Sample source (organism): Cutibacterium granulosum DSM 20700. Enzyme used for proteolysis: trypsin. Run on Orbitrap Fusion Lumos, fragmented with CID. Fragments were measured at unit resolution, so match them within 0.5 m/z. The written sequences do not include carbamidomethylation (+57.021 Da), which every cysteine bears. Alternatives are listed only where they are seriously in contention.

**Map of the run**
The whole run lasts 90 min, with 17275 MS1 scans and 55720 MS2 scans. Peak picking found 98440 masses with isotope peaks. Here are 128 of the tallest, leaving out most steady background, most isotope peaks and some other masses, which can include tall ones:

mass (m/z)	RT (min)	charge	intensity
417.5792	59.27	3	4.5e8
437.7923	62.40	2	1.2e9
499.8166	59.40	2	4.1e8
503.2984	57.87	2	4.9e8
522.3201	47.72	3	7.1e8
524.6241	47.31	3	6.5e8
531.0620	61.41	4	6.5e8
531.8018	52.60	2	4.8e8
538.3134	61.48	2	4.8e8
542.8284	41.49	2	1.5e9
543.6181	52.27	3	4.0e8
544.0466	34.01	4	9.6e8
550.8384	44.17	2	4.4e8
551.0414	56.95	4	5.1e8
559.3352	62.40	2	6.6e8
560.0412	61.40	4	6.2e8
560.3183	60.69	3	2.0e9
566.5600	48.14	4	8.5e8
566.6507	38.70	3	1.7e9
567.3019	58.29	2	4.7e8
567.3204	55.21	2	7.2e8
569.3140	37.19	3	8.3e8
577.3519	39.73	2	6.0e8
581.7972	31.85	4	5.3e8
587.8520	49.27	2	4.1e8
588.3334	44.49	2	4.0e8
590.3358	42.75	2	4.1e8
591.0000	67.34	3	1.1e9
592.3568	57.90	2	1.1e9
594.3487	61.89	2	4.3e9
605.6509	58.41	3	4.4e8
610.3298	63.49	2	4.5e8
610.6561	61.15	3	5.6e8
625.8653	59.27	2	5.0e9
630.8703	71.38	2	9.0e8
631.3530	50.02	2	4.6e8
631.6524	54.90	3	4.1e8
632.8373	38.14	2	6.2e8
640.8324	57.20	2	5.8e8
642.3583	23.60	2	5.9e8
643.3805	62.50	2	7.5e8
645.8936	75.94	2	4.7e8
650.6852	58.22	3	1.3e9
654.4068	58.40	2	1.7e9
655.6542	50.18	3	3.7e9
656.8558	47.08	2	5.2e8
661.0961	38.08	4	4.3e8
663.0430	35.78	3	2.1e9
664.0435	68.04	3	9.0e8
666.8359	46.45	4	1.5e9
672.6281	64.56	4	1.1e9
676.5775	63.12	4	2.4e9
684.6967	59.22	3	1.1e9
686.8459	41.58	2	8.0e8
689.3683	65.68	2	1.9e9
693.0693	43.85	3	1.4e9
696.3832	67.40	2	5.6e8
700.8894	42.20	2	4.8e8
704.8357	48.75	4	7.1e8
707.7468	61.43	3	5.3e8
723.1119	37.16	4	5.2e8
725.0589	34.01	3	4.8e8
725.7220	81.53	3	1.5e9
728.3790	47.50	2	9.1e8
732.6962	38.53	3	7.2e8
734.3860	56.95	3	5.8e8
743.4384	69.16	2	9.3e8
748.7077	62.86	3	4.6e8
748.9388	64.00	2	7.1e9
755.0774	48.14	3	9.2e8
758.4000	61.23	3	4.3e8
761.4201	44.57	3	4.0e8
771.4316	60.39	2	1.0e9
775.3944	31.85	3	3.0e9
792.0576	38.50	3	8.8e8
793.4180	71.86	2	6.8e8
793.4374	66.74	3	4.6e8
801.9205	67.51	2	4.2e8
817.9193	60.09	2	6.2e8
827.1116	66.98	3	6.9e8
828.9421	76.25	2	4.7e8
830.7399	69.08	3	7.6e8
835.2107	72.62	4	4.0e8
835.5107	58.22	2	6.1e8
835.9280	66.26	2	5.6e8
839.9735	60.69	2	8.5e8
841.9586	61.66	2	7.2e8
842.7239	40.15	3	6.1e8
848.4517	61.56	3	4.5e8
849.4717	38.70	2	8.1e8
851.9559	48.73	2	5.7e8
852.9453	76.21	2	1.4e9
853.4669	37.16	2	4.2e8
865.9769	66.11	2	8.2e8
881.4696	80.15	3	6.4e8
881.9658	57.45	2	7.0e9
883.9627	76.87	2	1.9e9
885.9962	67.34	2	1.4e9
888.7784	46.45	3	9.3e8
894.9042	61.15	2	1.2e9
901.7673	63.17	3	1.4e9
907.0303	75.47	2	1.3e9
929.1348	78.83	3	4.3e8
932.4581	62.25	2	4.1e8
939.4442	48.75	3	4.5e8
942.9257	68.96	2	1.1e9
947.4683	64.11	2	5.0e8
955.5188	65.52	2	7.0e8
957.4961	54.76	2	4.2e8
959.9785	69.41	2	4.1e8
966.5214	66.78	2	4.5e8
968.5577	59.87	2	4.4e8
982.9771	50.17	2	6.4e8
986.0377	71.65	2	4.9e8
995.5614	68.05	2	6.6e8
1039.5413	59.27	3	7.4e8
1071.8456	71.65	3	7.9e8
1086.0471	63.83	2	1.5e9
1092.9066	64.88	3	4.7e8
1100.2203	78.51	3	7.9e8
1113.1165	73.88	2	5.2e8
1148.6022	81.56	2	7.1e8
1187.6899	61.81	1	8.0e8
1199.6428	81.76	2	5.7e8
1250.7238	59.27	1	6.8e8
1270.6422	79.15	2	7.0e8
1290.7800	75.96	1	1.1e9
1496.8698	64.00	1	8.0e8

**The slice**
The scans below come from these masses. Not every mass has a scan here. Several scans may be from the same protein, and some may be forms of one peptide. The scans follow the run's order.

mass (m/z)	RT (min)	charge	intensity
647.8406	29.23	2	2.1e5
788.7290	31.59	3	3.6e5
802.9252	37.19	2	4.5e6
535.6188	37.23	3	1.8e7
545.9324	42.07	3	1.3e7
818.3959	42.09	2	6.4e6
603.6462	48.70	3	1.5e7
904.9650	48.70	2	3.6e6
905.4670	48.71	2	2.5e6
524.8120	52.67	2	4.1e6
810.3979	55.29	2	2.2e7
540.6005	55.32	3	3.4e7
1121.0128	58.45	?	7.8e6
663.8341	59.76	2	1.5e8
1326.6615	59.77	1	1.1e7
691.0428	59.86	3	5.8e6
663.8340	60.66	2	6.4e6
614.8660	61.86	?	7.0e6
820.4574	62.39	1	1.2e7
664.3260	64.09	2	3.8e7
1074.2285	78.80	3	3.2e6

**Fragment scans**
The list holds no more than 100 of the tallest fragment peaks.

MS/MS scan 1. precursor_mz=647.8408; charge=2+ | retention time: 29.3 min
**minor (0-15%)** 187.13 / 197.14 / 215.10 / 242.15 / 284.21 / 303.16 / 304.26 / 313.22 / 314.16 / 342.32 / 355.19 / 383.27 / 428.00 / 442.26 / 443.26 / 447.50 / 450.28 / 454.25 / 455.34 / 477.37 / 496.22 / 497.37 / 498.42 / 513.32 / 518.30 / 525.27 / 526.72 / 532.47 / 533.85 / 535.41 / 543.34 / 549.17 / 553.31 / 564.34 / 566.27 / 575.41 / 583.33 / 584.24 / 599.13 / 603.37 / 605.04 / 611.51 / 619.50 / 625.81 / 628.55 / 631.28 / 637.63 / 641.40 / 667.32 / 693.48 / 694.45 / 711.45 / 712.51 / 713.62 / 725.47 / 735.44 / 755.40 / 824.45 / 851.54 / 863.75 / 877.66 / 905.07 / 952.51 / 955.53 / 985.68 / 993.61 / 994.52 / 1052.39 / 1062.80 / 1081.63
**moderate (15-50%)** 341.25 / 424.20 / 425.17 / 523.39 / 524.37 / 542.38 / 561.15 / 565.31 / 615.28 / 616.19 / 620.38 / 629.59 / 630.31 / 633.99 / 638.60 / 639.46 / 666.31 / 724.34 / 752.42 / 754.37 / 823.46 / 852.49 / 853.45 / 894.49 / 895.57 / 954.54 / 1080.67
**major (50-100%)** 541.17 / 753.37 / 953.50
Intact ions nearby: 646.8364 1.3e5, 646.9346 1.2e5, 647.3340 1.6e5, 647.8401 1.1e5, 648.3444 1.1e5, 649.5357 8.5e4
ID: TLSVAVYNHYK (fairly high)
Protein: ATP-dependent Clp protease ATP-binding subunit ClpX (clpX, A0A9X5LU50)
Peak assignments: 187.13 (a2); 197.14 (b2-H2O); 215.10 (b2); 284.21 (b3-H2O); 383.27 (b4-H2O); 454.25 (b5-H2O); 497.37 (y8²⁺); 541.17 (y9²⁺); 553.31 (b6-H2O); 638.60 (parent-H2O²⁺); 724.34 (y5); 725.47 (y5 13C); 823.46 (y6); 824.45 (y6 13C); 894.49 (y7); 895.57 (y7 13C); 985.68 (b9); 993.61 (y8); 994.52 (y8 13C); 1080.67 (y9); 1081.63 (y9 13C)

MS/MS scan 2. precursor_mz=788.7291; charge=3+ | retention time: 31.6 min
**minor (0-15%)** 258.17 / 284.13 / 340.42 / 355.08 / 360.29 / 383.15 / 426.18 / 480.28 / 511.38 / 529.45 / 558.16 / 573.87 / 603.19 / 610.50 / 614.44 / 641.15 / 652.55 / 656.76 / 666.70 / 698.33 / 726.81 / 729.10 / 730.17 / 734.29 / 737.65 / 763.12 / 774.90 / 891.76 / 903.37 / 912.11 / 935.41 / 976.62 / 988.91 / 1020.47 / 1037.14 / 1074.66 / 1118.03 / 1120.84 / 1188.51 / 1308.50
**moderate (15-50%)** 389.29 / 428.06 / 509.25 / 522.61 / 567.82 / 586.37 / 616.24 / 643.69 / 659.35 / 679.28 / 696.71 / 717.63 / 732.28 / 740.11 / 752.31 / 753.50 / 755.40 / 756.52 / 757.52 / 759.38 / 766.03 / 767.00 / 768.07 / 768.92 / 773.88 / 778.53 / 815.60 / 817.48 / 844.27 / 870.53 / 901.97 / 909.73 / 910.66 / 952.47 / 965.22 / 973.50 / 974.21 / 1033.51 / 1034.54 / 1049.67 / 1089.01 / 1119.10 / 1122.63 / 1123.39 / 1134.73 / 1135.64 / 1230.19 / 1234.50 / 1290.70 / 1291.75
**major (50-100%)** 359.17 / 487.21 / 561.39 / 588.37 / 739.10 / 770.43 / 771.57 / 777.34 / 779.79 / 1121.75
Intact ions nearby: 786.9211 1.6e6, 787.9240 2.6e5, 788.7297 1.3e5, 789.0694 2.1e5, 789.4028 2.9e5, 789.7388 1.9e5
ID: unidentified

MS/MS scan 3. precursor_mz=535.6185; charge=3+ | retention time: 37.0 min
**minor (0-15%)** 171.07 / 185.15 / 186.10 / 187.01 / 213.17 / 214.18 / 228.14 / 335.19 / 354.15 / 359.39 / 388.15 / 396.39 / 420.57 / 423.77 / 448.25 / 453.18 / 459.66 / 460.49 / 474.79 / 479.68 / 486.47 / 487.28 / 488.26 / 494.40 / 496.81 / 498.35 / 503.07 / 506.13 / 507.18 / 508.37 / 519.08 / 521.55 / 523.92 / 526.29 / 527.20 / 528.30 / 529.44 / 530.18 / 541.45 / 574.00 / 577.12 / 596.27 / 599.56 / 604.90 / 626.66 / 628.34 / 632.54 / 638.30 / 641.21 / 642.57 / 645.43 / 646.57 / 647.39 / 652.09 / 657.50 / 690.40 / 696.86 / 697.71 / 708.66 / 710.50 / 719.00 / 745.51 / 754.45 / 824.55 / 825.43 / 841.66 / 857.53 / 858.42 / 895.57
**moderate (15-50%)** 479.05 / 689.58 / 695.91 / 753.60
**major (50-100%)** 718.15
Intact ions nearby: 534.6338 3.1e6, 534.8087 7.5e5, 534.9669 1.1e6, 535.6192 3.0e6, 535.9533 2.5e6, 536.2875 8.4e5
ID: VAGPQAGEALDHALAGK (high)
Protein: Aminomethyltransferase (gcvT, U1FAV6)
Peak assignments: 171.07 (b2); 228.14 (b3); 453.18 (b5); 479.05 (y15³⁺); 507.18 (b6-NH3); 541.45 (y11²⁺); 689.58 (y14²⁺); 718.15 (y15²⁺); 753.60 (y16²⁺)

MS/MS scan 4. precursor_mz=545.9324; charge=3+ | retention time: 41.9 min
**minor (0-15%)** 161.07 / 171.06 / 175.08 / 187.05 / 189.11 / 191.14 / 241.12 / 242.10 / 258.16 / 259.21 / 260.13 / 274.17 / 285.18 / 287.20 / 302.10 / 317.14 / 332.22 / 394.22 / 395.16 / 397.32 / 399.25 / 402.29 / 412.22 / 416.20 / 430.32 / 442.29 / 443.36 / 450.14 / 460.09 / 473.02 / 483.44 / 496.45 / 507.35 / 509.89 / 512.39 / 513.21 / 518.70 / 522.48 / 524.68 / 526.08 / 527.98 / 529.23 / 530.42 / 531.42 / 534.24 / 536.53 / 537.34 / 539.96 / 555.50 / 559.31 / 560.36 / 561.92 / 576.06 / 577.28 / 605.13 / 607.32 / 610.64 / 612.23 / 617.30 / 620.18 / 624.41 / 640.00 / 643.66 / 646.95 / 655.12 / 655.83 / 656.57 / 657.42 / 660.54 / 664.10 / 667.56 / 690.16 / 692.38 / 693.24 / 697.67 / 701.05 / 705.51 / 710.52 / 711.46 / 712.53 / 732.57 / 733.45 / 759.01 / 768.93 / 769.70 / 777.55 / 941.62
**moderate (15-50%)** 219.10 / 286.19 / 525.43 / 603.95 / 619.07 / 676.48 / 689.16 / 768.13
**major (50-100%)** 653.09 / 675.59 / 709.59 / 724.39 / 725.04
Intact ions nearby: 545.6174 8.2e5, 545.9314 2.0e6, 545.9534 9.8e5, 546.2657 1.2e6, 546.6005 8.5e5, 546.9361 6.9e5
ID: TSAGLFDLSHM(ox)GEVR (high)
Protein: Aminomethyltransferase (gcvT, U1FAV6)
Peak assignments: 175.08 (y1); 189.11 (b2); 242.10 (b3-H2O); 274.17 (y2); 317.14 (b4); 430.32 (b5); 473.02 (y8²⁺); 483.44 (y13³⁺); 530.42 (y9²⁺); 539.96 (parent-H2O³⁺); 577.28 (b6); 603.95 (y10²⁺); 607.32 (y5); 660.54 (y11²⁺); 689.16 (y12²⁺); 692.38 (b7); 693.24 (b7 13C); 724.39 (y13²⁺); 768.13 (y14²⁺)

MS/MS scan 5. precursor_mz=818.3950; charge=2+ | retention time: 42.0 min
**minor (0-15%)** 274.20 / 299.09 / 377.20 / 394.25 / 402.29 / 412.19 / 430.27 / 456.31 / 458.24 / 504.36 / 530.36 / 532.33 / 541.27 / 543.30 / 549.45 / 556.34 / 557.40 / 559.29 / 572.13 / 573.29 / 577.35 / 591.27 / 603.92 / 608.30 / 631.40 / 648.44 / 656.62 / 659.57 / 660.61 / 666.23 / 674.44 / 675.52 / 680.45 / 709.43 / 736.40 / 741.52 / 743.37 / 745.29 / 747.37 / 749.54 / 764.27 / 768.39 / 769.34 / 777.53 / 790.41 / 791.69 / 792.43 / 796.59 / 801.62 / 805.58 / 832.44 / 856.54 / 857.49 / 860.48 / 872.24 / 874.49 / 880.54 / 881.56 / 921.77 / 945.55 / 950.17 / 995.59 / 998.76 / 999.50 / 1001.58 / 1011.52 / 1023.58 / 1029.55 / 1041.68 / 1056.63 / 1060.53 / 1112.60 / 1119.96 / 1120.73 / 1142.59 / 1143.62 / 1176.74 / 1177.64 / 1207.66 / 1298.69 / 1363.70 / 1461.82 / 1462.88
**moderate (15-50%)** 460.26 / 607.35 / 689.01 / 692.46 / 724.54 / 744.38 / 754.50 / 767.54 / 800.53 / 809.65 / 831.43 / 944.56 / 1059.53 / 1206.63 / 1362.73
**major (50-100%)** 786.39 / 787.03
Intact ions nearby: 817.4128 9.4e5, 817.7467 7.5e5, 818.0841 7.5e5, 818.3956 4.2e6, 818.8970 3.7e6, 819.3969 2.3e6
Same neutral mass as scan 4, at another charge and at about the same time. Shared peaks include scan 4's b5, b6, b7, y2, y5, y12²⁺ and y13²⁺.
ID: TSAGLFDLSHM(ox)GEVR (high)
Protein: Aminomethyltransferase (gcvT, U1FAV6)
Peak assignments: 274.20 (y2); 402.29 (a5); 412.19 (b5-H2O); 430.27 (b5); 460.26 (y4); 549.45 (a6); 559.29 (b6-H2O); 577.35 (b6); 607.35 (y5); 608.30 (y5 13C); 674.44 (b7-H2O); 675.52 (b7-H2O 13C); 689.01 (y12²⁺); 692.46 (b7); 724.54 (y13²⁺); 744.38 (y6); 745.29 (y6 13C); 805.58 (b8); 809.65 (parent-H2O²⁺); 831.43 (y7); 832.44 (y7 13C); 874.49 (b9-H2O); 944.56 (y8); 945.55 (y8 13C); 1001.58 (a10); 1011.52 (b10-H2O); 1029.55 (b10); 1059.53 (y9); 1060.53 (y9 13C); 1206.63 (y10); 1207.66 (y10 13C); 1362.73 (b13); 1363.70 (b13 13C); 1461.82 (b14); 1462.88 (b14 13C)

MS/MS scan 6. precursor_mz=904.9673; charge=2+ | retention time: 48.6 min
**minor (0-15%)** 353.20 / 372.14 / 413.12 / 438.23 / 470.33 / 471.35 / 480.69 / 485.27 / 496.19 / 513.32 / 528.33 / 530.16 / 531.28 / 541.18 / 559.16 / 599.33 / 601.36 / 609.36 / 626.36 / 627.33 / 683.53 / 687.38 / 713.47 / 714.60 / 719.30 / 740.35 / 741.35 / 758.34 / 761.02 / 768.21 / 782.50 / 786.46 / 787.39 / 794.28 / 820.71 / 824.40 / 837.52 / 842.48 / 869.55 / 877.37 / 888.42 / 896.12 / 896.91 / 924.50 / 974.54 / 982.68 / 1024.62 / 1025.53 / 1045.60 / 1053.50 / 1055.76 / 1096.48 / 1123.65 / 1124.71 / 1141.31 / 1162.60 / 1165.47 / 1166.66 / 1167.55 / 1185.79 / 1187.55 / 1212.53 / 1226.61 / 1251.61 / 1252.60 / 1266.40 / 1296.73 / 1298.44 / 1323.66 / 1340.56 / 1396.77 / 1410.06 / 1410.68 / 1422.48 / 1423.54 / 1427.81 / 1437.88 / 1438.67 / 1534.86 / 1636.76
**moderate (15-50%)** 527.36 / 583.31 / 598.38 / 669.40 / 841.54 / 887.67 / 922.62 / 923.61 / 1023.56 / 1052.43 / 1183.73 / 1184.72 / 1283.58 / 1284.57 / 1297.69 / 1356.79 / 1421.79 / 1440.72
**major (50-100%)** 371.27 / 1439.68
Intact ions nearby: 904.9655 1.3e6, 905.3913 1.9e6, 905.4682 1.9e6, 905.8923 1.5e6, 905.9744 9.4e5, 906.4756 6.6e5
ID: AAEQLLCTPLEGLHEK (high)
Protein: Aminomethyltransferase (gcvT, U1FAV6)
Peak assignments: 413.12 (y3); 485.27 (a5); 496.19 (b5-NH3); 513.32 (b5); 583.31 (y5); 598.38 (a6); 609.36 (b6-NH3); 626.36 (b6); 627.33 (b6 13C); 758.34 (a7); 786.46 (b7); 787.39 (b7 13C); 869.55 (b8-H2O or y15²⁺); 887.67 (b8); 896.12 (parent-H2O²⁺); 922.62 (y8); 1023.56 (y9); 1024.62 (y9 13C); 1183.73 (y10); 1226.61 (b11); 1283.58 (b12); 1284.57 (b12 13C); 1296.73 (y11); 1396.77 (b13)

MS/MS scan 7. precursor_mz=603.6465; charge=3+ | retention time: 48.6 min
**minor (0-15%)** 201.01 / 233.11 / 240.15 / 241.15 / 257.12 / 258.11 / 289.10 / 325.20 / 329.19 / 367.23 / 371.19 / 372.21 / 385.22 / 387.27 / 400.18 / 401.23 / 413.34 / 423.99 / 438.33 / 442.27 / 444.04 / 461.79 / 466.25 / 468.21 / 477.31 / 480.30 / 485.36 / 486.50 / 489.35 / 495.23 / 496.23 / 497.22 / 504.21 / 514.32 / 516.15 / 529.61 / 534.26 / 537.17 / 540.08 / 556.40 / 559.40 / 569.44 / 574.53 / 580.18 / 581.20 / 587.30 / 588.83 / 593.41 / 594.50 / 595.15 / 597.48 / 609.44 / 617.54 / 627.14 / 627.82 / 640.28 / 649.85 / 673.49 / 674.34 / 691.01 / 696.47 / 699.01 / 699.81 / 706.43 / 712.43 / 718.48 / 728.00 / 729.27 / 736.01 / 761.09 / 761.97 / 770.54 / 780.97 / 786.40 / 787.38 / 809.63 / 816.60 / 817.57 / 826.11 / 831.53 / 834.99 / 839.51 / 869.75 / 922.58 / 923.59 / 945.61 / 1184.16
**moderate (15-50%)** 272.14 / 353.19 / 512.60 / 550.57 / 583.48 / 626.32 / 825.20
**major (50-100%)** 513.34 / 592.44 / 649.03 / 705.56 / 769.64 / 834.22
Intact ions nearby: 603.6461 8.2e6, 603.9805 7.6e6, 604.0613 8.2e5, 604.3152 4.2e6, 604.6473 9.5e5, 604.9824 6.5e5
The same neutral mass as scan 6, in a different charge state and at about the same time. The peaks in common include scan 6's b5, b6, b7 and y8.
ID: AAEQLLCTPLEGLHEK (high)
Protein: Aminomethyltransferase (gcvT, U1FAV6)
Peak assignments: 258.11 (y2-H2O); 272.14 (b3); 400.18 (b4); 401.23 (b4 13C); 461.79 (y8²⁺); 485.36 (a5); 495.23 (b5-H2O); 496.23 (b5-NH3); 497.22 (b5-NH3 13C); 512.60 (y9²⁺); 513.34 (b5); 514.32 (b5 13C); 556.40 (y14³⁺); 583.48 (y5 or y10-H2O²⁺); 592.44 (y10²⁺); 626.32 (b6); 627.14 (b6 13C); 649.03 (y11²⁺); 699.01 (b13²⁺); 705.56 (y12²⁺); 712.43 (y6); 769.64 (y13²⁺); 786.40 (b7); 825.20 (y7 or y14-H2O²⁺); 834.22 (y14²⁺); 922.58 (y8); 923.59 (y8 13C)

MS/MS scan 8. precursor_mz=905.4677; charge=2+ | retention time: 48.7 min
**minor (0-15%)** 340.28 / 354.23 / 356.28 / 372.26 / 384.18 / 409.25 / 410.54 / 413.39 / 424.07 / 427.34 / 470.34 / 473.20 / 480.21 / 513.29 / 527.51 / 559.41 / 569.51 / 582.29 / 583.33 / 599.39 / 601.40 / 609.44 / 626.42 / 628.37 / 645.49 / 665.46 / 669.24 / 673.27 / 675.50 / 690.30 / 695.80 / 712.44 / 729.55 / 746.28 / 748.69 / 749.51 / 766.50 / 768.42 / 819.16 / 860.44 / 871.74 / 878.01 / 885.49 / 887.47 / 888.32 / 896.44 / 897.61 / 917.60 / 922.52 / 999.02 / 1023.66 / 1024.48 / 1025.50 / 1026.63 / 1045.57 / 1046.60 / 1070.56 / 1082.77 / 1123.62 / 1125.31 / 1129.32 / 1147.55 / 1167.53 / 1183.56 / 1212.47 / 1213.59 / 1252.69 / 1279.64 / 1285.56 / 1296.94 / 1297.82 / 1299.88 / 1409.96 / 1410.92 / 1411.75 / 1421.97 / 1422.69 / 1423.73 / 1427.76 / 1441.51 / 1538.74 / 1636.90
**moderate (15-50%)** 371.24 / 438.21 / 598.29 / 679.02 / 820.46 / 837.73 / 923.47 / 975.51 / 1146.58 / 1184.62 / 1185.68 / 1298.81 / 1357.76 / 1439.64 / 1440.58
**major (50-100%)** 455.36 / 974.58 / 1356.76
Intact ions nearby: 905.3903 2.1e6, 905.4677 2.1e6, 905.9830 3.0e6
ID: AAEQLLCTPLEGLHEK with an M+1 precursor (fairly high)
Protein: Aminomethyltransferase (gcvT, U1FAV6)
Peak assignments: 413.39 (y3); 513.29 (b5); 598.29 (a6); 609.44 (b6-NH3); 626.42 (b6); 712.44 (y6); 768.42 (b7-H2O); 887.47 (b8); 922.52 (y8); 1023.66 (y9); 1024.48 (y9 13C); 1183.56 (y10); 1279.64 (y11-NH3)

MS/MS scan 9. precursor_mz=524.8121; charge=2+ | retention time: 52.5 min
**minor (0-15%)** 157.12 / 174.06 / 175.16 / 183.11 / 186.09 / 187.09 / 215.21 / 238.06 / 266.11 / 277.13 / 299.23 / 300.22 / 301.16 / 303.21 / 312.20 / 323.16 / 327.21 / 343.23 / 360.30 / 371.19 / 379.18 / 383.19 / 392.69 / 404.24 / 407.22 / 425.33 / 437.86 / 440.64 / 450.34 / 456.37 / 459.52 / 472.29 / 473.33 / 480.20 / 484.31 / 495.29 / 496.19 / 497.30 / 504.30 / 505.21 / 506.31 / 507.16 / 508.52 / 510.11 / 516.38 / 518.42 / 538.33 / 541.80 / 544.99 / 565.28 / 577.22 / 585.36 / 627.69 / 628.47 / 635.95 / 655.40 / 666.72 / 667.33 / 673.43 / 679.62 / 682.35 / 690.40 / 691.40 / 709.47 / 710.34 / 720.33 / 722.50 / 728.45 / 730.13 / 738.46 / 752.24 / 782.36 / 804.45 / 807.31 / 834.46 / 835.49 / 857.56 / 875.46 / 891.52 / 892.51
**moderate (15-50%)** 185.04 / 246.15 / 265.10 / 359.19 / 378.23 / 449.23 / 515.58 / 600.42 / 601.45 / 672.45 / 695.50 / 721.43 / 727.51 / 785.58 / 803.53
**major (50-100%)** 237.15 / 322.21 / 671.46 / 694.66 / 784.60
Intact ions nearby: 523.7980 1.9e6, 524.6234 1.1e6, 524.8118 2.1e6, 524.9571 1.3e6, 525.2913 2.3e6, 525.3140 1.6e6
ID: TYLAQILAR (high)
Protein: ATP-dependent Clp protease ATP-binding subunit ClpX (clpX, A0A9X5LU50)
Peak assignments: 157.12 (y1-H2O); 175.16 (y1); 237.15 (a2); 246.15 (y2); 265.10 (b2); 359.19 (y3); 378.23 (b3); 379.18 (b3 13C); 449.23 (b4); 450.34 (b4 13C); 472.29 (y4); 473.33 (y4 13C); 577.22 (b5); 600.42 (y5); 671.46 (y6); 672.45 (y6 13C); 690.40 (b6); 691.40 (b6 13C); 784.60 (y7); 785.58 (y7 13C); 803.53 (b7); 804.45 (b7 13C); 857.56 (b8-NH3)

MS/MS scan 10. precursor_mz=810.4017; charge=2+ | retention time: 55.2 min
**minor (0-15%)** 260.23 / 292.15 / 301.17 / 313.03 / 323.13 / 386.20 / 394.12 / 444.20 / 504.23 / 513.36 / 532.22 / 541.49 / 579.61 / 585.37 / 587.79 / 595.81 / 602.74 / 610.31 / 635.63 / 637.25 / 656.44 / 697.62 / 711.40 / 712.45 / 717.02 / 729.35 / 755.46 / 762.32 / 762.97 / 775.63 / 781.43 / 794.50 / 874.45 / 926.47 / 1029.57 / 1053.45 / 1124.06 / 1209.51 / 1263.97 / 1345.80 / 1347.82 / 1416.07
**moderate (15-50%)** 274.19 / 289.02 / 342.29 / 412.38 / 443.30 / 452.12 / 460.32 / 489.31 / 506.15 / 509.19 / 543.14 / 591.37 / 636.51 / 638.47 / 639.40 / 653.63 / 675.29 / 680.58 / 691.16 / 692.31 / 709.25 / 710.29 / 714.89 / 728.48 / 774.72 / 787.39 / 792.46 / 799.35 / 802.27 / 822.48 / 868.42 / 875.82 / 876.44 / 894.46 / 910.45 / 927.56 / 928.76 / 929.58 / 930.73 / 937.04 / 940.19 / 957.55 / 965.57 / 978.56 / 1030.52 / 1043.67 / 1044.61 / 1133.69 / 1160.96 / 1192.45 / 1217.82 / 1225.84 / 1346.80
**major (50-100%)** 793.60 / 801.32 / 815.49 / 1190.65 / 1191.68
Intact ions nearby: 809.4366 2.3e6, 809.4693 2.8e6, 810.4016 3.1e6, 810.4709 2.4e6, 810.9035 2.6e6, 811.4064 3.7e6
Relative to scan 5, this peptide measures about 15.99 Da lighter. Shared peaks include that scan's b10, y2 and y4. Moved by the same mass: scan 5's b13 to 1346.80, y5 to 591.37, y6 to 728.48, y7 to 815.49, y8 to 928.76.
ID: TSAGLFDLSHMGEVR (fairly high)
Protein: Aminomethyltransferase (gcvT, U1FAV6)
Peak assignments: 260.23 (b3); 274.19 (y2); 412.38 (b5-H2O); 443.30 (y4-NH3); 460.32 (y4); 591.37 (y5); 728.48 (y6); 729.35 (y6 13C); 801.32 (parent-H2O²⁺); 815.49 (y7); 874.45 (b9-H2O); 928.76 (y8); 1029.57 (b10); 1043.67 (y9); 1044.61 (y9 13C); 1190.65 (y10); 1217.82 (b12); 1346.80 (b13); 1347.82 (b13 13C)

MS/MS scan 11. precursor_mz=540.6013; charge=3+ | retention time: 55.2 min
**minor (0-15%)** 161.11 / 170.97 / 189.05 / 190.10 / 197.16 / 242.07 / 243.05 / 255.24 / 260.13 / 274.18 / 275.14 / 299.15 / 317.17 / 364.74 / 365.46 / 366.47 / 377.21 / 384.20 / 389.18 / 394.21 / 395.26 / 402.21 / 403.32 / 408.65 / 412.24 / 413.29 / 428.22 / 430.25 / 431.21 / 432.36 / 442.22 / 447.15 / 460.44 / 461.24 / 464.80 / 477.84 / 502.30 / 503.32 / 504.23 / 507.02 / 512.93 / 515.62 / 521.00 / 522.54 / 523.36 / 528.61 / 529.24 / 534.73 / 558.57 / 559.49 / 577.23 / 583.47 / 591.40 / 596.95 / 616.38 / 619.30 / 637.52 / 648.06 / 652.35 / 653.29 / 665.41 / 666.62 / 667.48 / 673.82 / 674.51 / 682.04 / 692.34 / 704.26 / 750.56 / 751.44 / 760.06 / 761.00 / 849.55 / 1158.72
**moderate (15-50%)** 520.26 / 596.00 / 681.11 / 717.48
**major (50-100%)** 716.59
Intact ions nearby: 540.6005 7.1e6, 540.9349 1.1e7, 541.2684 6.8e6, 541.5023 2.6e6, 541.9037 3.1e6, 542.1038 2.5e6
Same neutral mass as scan 10, at another charge and at about the same time. The peaks in common include scan 10's b3, y2, y4 and y5.
ID: TSAGLFDLSHMGEVR (high)
Protein: Aminomethyltransferase (gcvT, U1FAV6)
Peak assignments: 161.11 (a2); 189.05 (b2); 242.07 (b3-H2O); 260.13 (b3); 274.18 (y2); 299.15 (b4-H2O); 317.17 (b4); 364.74 (y6²⁺); 394.21 (b8-H2O²⁺); 402.21 (a5); 412.24 (b5-H2O); 413.29 (b5-H2O 13C); 430.25 (b5); 431.21 (b5 13C); 460.44 (y4); 464.80 (y8²⁺); 522.54 (y9²⁺); 534.73 (parent-H2O³⁺); 577.23 (b6); 591.40 (y5); 596.00 (y10²⁺); 652.35 (y11²⁺); 681.11 (y12²⁺); 716.59 (y13²⁺); 760.06 (y14²⁺)

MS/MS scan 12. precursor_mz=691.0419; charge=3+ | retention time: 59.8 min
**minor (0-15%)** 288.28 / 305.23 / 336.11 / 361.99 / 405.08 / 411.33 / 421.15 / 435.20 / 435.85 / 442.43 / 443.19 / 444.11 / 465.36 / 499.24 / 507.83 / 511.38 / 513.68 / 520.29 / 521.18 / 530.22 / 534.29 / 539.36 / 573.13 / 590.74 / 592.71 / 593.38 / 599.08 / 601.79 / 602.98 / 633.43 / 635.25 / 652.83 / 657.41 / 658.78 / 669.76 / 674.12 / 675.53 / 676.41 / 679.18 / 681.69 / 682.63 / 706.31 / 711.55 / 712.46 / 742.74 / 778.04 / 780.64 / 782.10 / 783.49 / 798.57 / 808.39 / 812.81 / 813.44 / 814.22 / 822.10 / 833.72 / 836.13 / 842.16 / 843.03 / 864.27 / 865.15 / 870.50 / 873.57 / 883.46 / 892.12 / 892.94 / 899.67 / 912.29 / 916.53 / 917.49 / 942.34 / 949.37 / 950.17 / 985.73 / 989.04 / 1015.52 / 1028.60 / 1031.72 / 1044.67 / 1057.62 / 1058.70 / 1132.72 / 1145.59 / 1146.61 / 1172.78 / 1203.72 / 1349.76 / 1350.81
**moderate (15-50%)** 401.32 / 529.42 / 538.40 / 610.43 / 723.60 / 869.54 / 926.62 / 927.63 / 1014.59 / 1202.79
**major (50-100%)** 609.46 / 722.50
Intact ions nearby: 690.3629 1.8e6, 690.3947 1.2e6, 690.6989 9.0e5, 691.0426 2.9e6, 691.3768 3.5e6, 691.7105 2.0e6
ID: ATIRPATSTDMGFLAHLLR (high)
Protein: N-acetyltransferase domain-containing protein (L860_09735, A0A9X5LSQ4)
Peak assignments: 288.28 (y2); 401.32 (y3); 507.83 (b10²⁺); 529.42 (y9²⁺); 538.40 (y4); 601.79 (b12²⁺); 609.46 (y5); 675.53 (b13²⁺); 711.55 (b7); 712.46 (b7 13C); 722.50 (y6); 723.60 (y6 13C); 798.57 (b8); 836.13 (b16²⁺); 869.54 (y7); 870.50 (y7 13C); 899.67 (b9); 926.62 (y8); 927.63 (y8 13C); 949.37 (b18²⁺); 1014.59 (b10); 1015.52 (b10 13C); 1057.62 (y9); 1058.70 (y9 13C); 1145.59 (b11); 1172.78 (y10); 1349.76 (b13); 1350.81 (b13 13C)

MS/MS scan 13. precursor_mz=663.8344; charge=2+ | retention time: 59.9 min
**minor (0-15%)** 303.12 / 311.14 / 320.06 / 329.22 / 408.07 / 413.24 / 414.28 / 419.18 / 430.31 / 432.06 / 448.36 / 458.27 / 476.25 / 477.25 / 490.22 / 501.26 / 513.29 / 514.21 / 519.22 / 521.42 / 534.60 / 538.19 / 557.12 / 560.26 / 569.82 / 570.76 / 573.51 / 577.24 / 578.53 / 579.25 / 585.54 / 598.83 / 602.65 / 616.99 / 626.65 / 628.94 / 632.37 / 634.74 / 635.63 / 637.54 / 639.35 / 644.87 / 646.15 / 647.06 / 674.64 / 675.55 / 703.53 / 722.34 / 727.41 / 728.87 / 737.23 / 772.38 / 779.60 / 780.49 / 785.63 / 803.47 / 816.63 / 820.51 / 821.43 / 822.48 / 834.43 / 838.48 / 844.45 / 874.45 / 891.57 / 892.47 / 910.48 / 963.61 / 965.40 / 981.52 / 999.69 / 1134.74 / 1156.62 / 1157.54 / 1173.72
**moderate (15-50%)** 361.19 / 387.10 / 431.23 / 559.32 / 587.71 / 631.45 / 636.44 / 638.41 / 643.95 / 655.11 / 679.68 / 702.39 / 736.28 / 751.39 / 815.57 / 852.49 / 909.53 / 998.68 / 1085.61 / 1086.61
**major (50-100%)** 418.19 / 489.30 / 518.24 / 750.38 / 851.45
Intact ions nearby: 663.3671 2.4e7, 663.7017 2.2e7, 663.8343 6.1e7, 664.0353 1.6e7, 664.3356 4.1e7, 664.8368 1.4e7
ID: LGASFTNFAGWR (high)
Protein: Aminomethyltransferase (gcvT, U1FAV6)
Peak assignments: 311.14 (b4-H2O); 329.22 (b4); 361.19 (y2); 418.19 (y3); 419.18 (y3 13C); 448.36 (a5); 458.27 (b5-H2O); 476.25 (b5); 489.30 (y4); 490.22 (y4 13C); 559.32 (b6-H2O); 560.26 (b6-H2O 13C); 577.24 (b6); 636.44 (y5); 637.54 (y5 13C); 655.11 (parent-H2O²⁺); 750.38 (y6); 751.39 (y6 13C); 820.51 (b8-H2O); 821.43 (b8-NH3); 834.43 (y7-NH3); 838.48 (b8); 851.45 (y7); 852.49 (y7 13C); 891.57 (b9-H2O); 909.53 (b9); 910.48 (b9 13C); 981.52 (y8-NH3); 998.68 (y8); 999.69 (y8 13C); 1085.61 (y9); 1086.61 (y9 13C); 1156.62 (y10); 1157.54 (y10 13C)

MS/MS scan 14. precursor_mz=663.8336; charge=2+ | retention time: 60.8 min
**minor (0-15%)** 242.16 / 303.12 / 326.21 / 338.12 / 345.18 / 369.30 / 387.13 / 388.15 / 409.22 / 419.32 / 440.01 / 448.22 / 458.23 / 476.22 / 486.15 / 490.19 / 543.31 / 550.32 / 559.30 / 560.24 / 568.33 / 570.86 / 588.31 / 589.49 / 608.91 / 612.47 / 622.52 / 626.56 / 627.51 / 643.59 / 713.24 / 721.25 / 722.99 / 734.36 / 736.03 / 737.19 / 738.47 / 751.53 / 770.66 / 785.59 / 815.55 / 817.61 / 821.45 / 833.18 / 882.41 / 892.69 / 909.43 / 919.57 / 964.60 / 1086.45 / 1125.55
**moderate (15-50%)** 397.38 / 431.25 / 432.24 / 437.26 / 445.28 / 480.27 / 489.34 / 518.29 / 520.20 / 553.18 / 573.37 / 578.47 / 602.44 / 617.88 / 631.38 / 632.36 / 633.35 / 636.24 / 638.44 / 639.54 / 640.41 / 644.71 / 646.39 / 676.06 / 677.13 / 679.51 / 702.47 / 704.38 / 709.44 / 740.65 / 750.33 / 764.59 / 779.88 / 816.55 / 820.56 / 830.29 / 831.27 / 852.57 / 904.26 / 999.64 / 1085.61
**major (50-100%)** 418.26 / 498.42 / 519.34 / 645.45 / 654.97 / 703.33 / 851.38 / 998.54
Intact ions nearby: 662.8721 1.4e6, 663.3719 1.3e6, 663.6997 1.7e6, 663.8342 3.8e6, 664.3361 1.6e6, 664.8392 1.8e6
The same precursor as scan 13. Recurring here: that scan's b5, b9, y3, y4, y6, y7, y8 and y9.
ID: LGASFTNFAGWR (high)
Protein: Aminomethyltransferase (gcvT, U1FAV6)
Peak assignments: 242.16 (b3); 418.26 (y3); 419.32 (y3 13C); 458.23 (b5-H2O); 476.22 (b5); 489.34 (y4); 490.19 (y4 13C); 559.30 (b6-H2O); 654.97 (parent-H2O²⁺); 750.33 (y6); 851.38 (y7); 852.57 (y7 13C); 909.43 (b9); 998.54 (y8); 999.64 (y8 13C); 1085.61 (y9); 1086.45 (y9 13C)

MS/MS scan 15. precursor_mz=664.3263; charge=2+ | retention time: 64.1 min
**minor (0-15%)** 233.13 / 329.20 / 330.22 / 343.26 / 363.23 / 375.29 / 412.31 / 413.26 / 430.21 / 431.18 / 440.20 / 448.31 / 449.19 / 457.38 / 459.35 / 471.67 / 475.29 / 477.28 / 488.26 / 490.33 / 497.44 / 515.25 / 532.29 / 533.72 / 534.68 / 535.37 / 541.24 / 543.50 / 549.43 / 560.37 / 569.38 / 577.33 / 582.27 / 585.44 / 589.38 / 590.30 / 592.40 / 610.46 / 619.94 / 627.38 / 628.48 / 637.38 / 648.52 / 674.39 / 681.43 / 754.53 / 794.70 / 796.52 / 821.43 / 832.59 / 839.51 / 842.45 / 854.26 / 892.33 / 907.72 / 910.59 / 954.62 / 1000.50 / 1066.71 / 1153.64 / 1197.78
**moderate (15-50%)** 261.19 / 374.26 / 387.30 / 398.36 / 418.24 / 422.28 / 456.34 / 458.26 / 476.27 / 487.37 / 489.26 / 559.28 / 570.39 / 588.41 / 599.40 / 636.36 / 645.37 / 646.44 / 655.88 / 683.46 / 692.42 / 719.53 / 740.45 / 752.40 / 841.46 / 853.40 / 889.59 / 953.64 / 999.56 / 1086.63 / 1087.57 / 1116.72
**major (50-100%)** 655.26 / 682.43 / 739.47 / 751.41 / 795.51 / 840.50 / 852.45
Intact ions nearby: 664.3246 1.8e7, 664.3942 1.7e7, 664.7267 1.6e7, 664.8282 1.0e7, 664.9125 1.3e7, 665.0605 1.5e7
Against scan 13, this peptide measures about 0.98 Da heavier. Recurring here: scan 13's b4, b5, b6, y3, y4 and y5.
ID: LGASFTN(deam)FAGWR (high)
Protein: Aminomethyltransferase (gcvT, U1FAV6)
Peak assignments: 329.20 (b4); 343.26 (y2-H2O); 418.24 (y3); 448.31 (a5); 458.26 (b5-H2O); 476.27 (b5); 477.28 (b5 13C); 489.26 (y4); 490.33 (y4 13C); 549.43 (a6); 559.28 (b6-H2O); 577.33 (b6); 636.36 (y5); 637.38 (y5 13C); 655.26 (parent-H2O²⁺); 674.39 (b7-H2O); 692.42 (b7); 751.41 (y6); 752.40 (y6 13C); 821.43 (b8-H2O); 839.51 (b8); 852.45 (y7); 853.40 (y7 13C); 910.59 (b9); 999.56 (y8); 1000.50 (y8 13C); 1086.63 (y9); 1087.57 (y9 13C); 1153.64 (b11)

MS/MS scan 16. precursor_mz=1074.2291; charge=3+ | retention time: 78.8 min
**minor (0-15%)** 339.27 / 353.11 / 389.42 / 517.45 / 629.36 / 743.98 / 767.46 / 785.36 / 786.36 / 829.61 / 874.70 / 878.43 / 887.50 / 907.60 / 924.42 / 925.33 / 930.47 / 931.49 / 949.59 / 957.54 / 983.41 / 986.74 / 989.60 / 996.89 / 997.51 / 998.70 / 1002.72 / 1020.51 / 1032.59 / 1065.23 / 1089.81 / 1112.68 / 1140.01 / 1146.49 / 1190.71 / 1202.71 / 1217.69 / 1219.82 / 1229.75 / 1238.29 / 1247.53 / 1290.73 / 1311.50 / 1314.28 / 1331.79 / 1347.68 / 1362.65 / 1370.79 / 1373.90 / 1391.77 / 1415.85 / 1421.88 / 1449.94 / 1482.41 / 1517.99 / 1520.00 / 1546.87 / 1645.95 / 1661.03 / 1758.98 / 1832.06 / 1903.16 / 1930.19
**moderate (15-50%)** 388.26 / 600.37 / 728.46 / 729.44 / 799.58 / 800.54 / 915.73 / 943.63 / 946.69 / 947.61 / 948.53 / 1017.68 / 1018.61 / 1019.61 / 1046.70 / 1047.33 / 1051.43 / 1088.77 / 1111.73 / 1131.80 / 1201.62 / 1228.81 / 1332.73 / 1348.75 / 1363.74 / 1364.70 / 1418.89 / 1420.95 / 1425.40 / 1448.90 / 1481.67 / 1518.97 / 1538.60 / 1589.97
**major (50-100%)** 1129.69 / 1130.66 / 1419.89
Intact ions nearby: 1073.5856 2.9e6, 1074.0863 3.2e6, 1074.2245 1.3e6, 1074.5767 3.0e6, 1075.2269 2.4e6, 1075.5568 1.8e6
ID: RLNVPFAMADATALTEAGYVGEDVENILLK (fairly high)
Protein: ATP-dependent Clp protease ATP-binding subunit ClpX (clpX, A0A9X5LU50)
Peak assignments: 600.37 (y5); 729.44 (y6); 915.73 (b18²⁺); 943.63 (y8); 983.41 (b9-NH3); 1046.70 (b20²⁺); 1129.69 (y10); 1130.66 (y10 13C); 1140.01 (b22²⁺); 1228.81 (y11); 1229.75 (y11 13C); 1311.50 (b25²⁺); 1373.90 (y12-H2O); 1391.77 (y12); 1415.85 (b27-H2O²⁺); 1418.89 (y27²⁺); 1448.90 (y13); 1449.94 (y13 13C); 1481.67 (b28²⁺)

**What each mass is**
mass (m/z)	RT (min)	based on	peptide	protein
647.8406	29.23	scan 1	TLSVAVYNHYK	clpX
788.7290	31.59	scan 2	unassigned	-
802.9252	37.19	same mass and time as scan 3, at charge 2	VAGPQAGEALDHALAGK	gcvT
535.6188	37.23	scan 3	VAGPQAGEALDHALAGK	gcvT
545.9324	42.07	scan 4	TSAGLFDLSHM(ox)GEVR	gcvT
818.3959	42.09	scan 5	TSAGLFDLSHM(ox)GEVR	gcvT
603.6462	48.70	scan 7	AAEQLLCTPLEGLHEK	gcvT
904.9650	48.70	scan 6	AAEQLLCTPLEGLHEK	gcvT
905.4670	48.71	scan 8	AAEQLLCTPLEGLHEK with an M+1 precursor	gcvT
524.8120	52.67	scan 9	TYLAQILAR	clpX
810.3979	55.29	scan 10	TSAGLFDLSHMGEVR	gcvT
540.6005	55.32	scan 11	TSAGLFDLSHMGEVR	gcvT
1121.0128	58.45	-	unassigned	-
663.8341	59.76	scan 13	LGASFTNFAGWR	gcvT
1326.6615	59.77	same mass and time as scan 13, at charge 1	LGASFTNFAGWR	gcvT
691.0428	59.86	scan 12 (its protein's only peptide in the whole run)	ATIRPATSTDMGFLAHLLR	N-acetyltransferase domain-containing protein (A0A9X5LSQ4) (rests on one peptide)
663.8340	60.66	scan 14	LGASFTNFAGWR	gcvT
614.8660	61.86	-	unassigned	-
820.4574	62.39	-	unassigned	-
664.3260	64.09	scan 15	LGASFTN(deam)FAGWR	gcvT
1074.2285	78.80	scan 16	RLNVPFAMADATALTEAGYVGEDVENILLK	clpX

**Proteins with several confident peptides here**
- Scans 1, 9 and 16: 3 peptides of ATP-dependent Clp protease ATP-binding subunit ClpX (clpX, A0A9X5LU50). These scans cover residues 85-95 and 132-170 of its 427 residues.
- Scans 3, 4, 5, 6, 7, 8, 10, 11, 13, 14 and 15: 4 peptides of Aminomethyltransferase (gcvT, U1FAV6). These scans cover residues 2-29 and 46-77 of its 375 residues.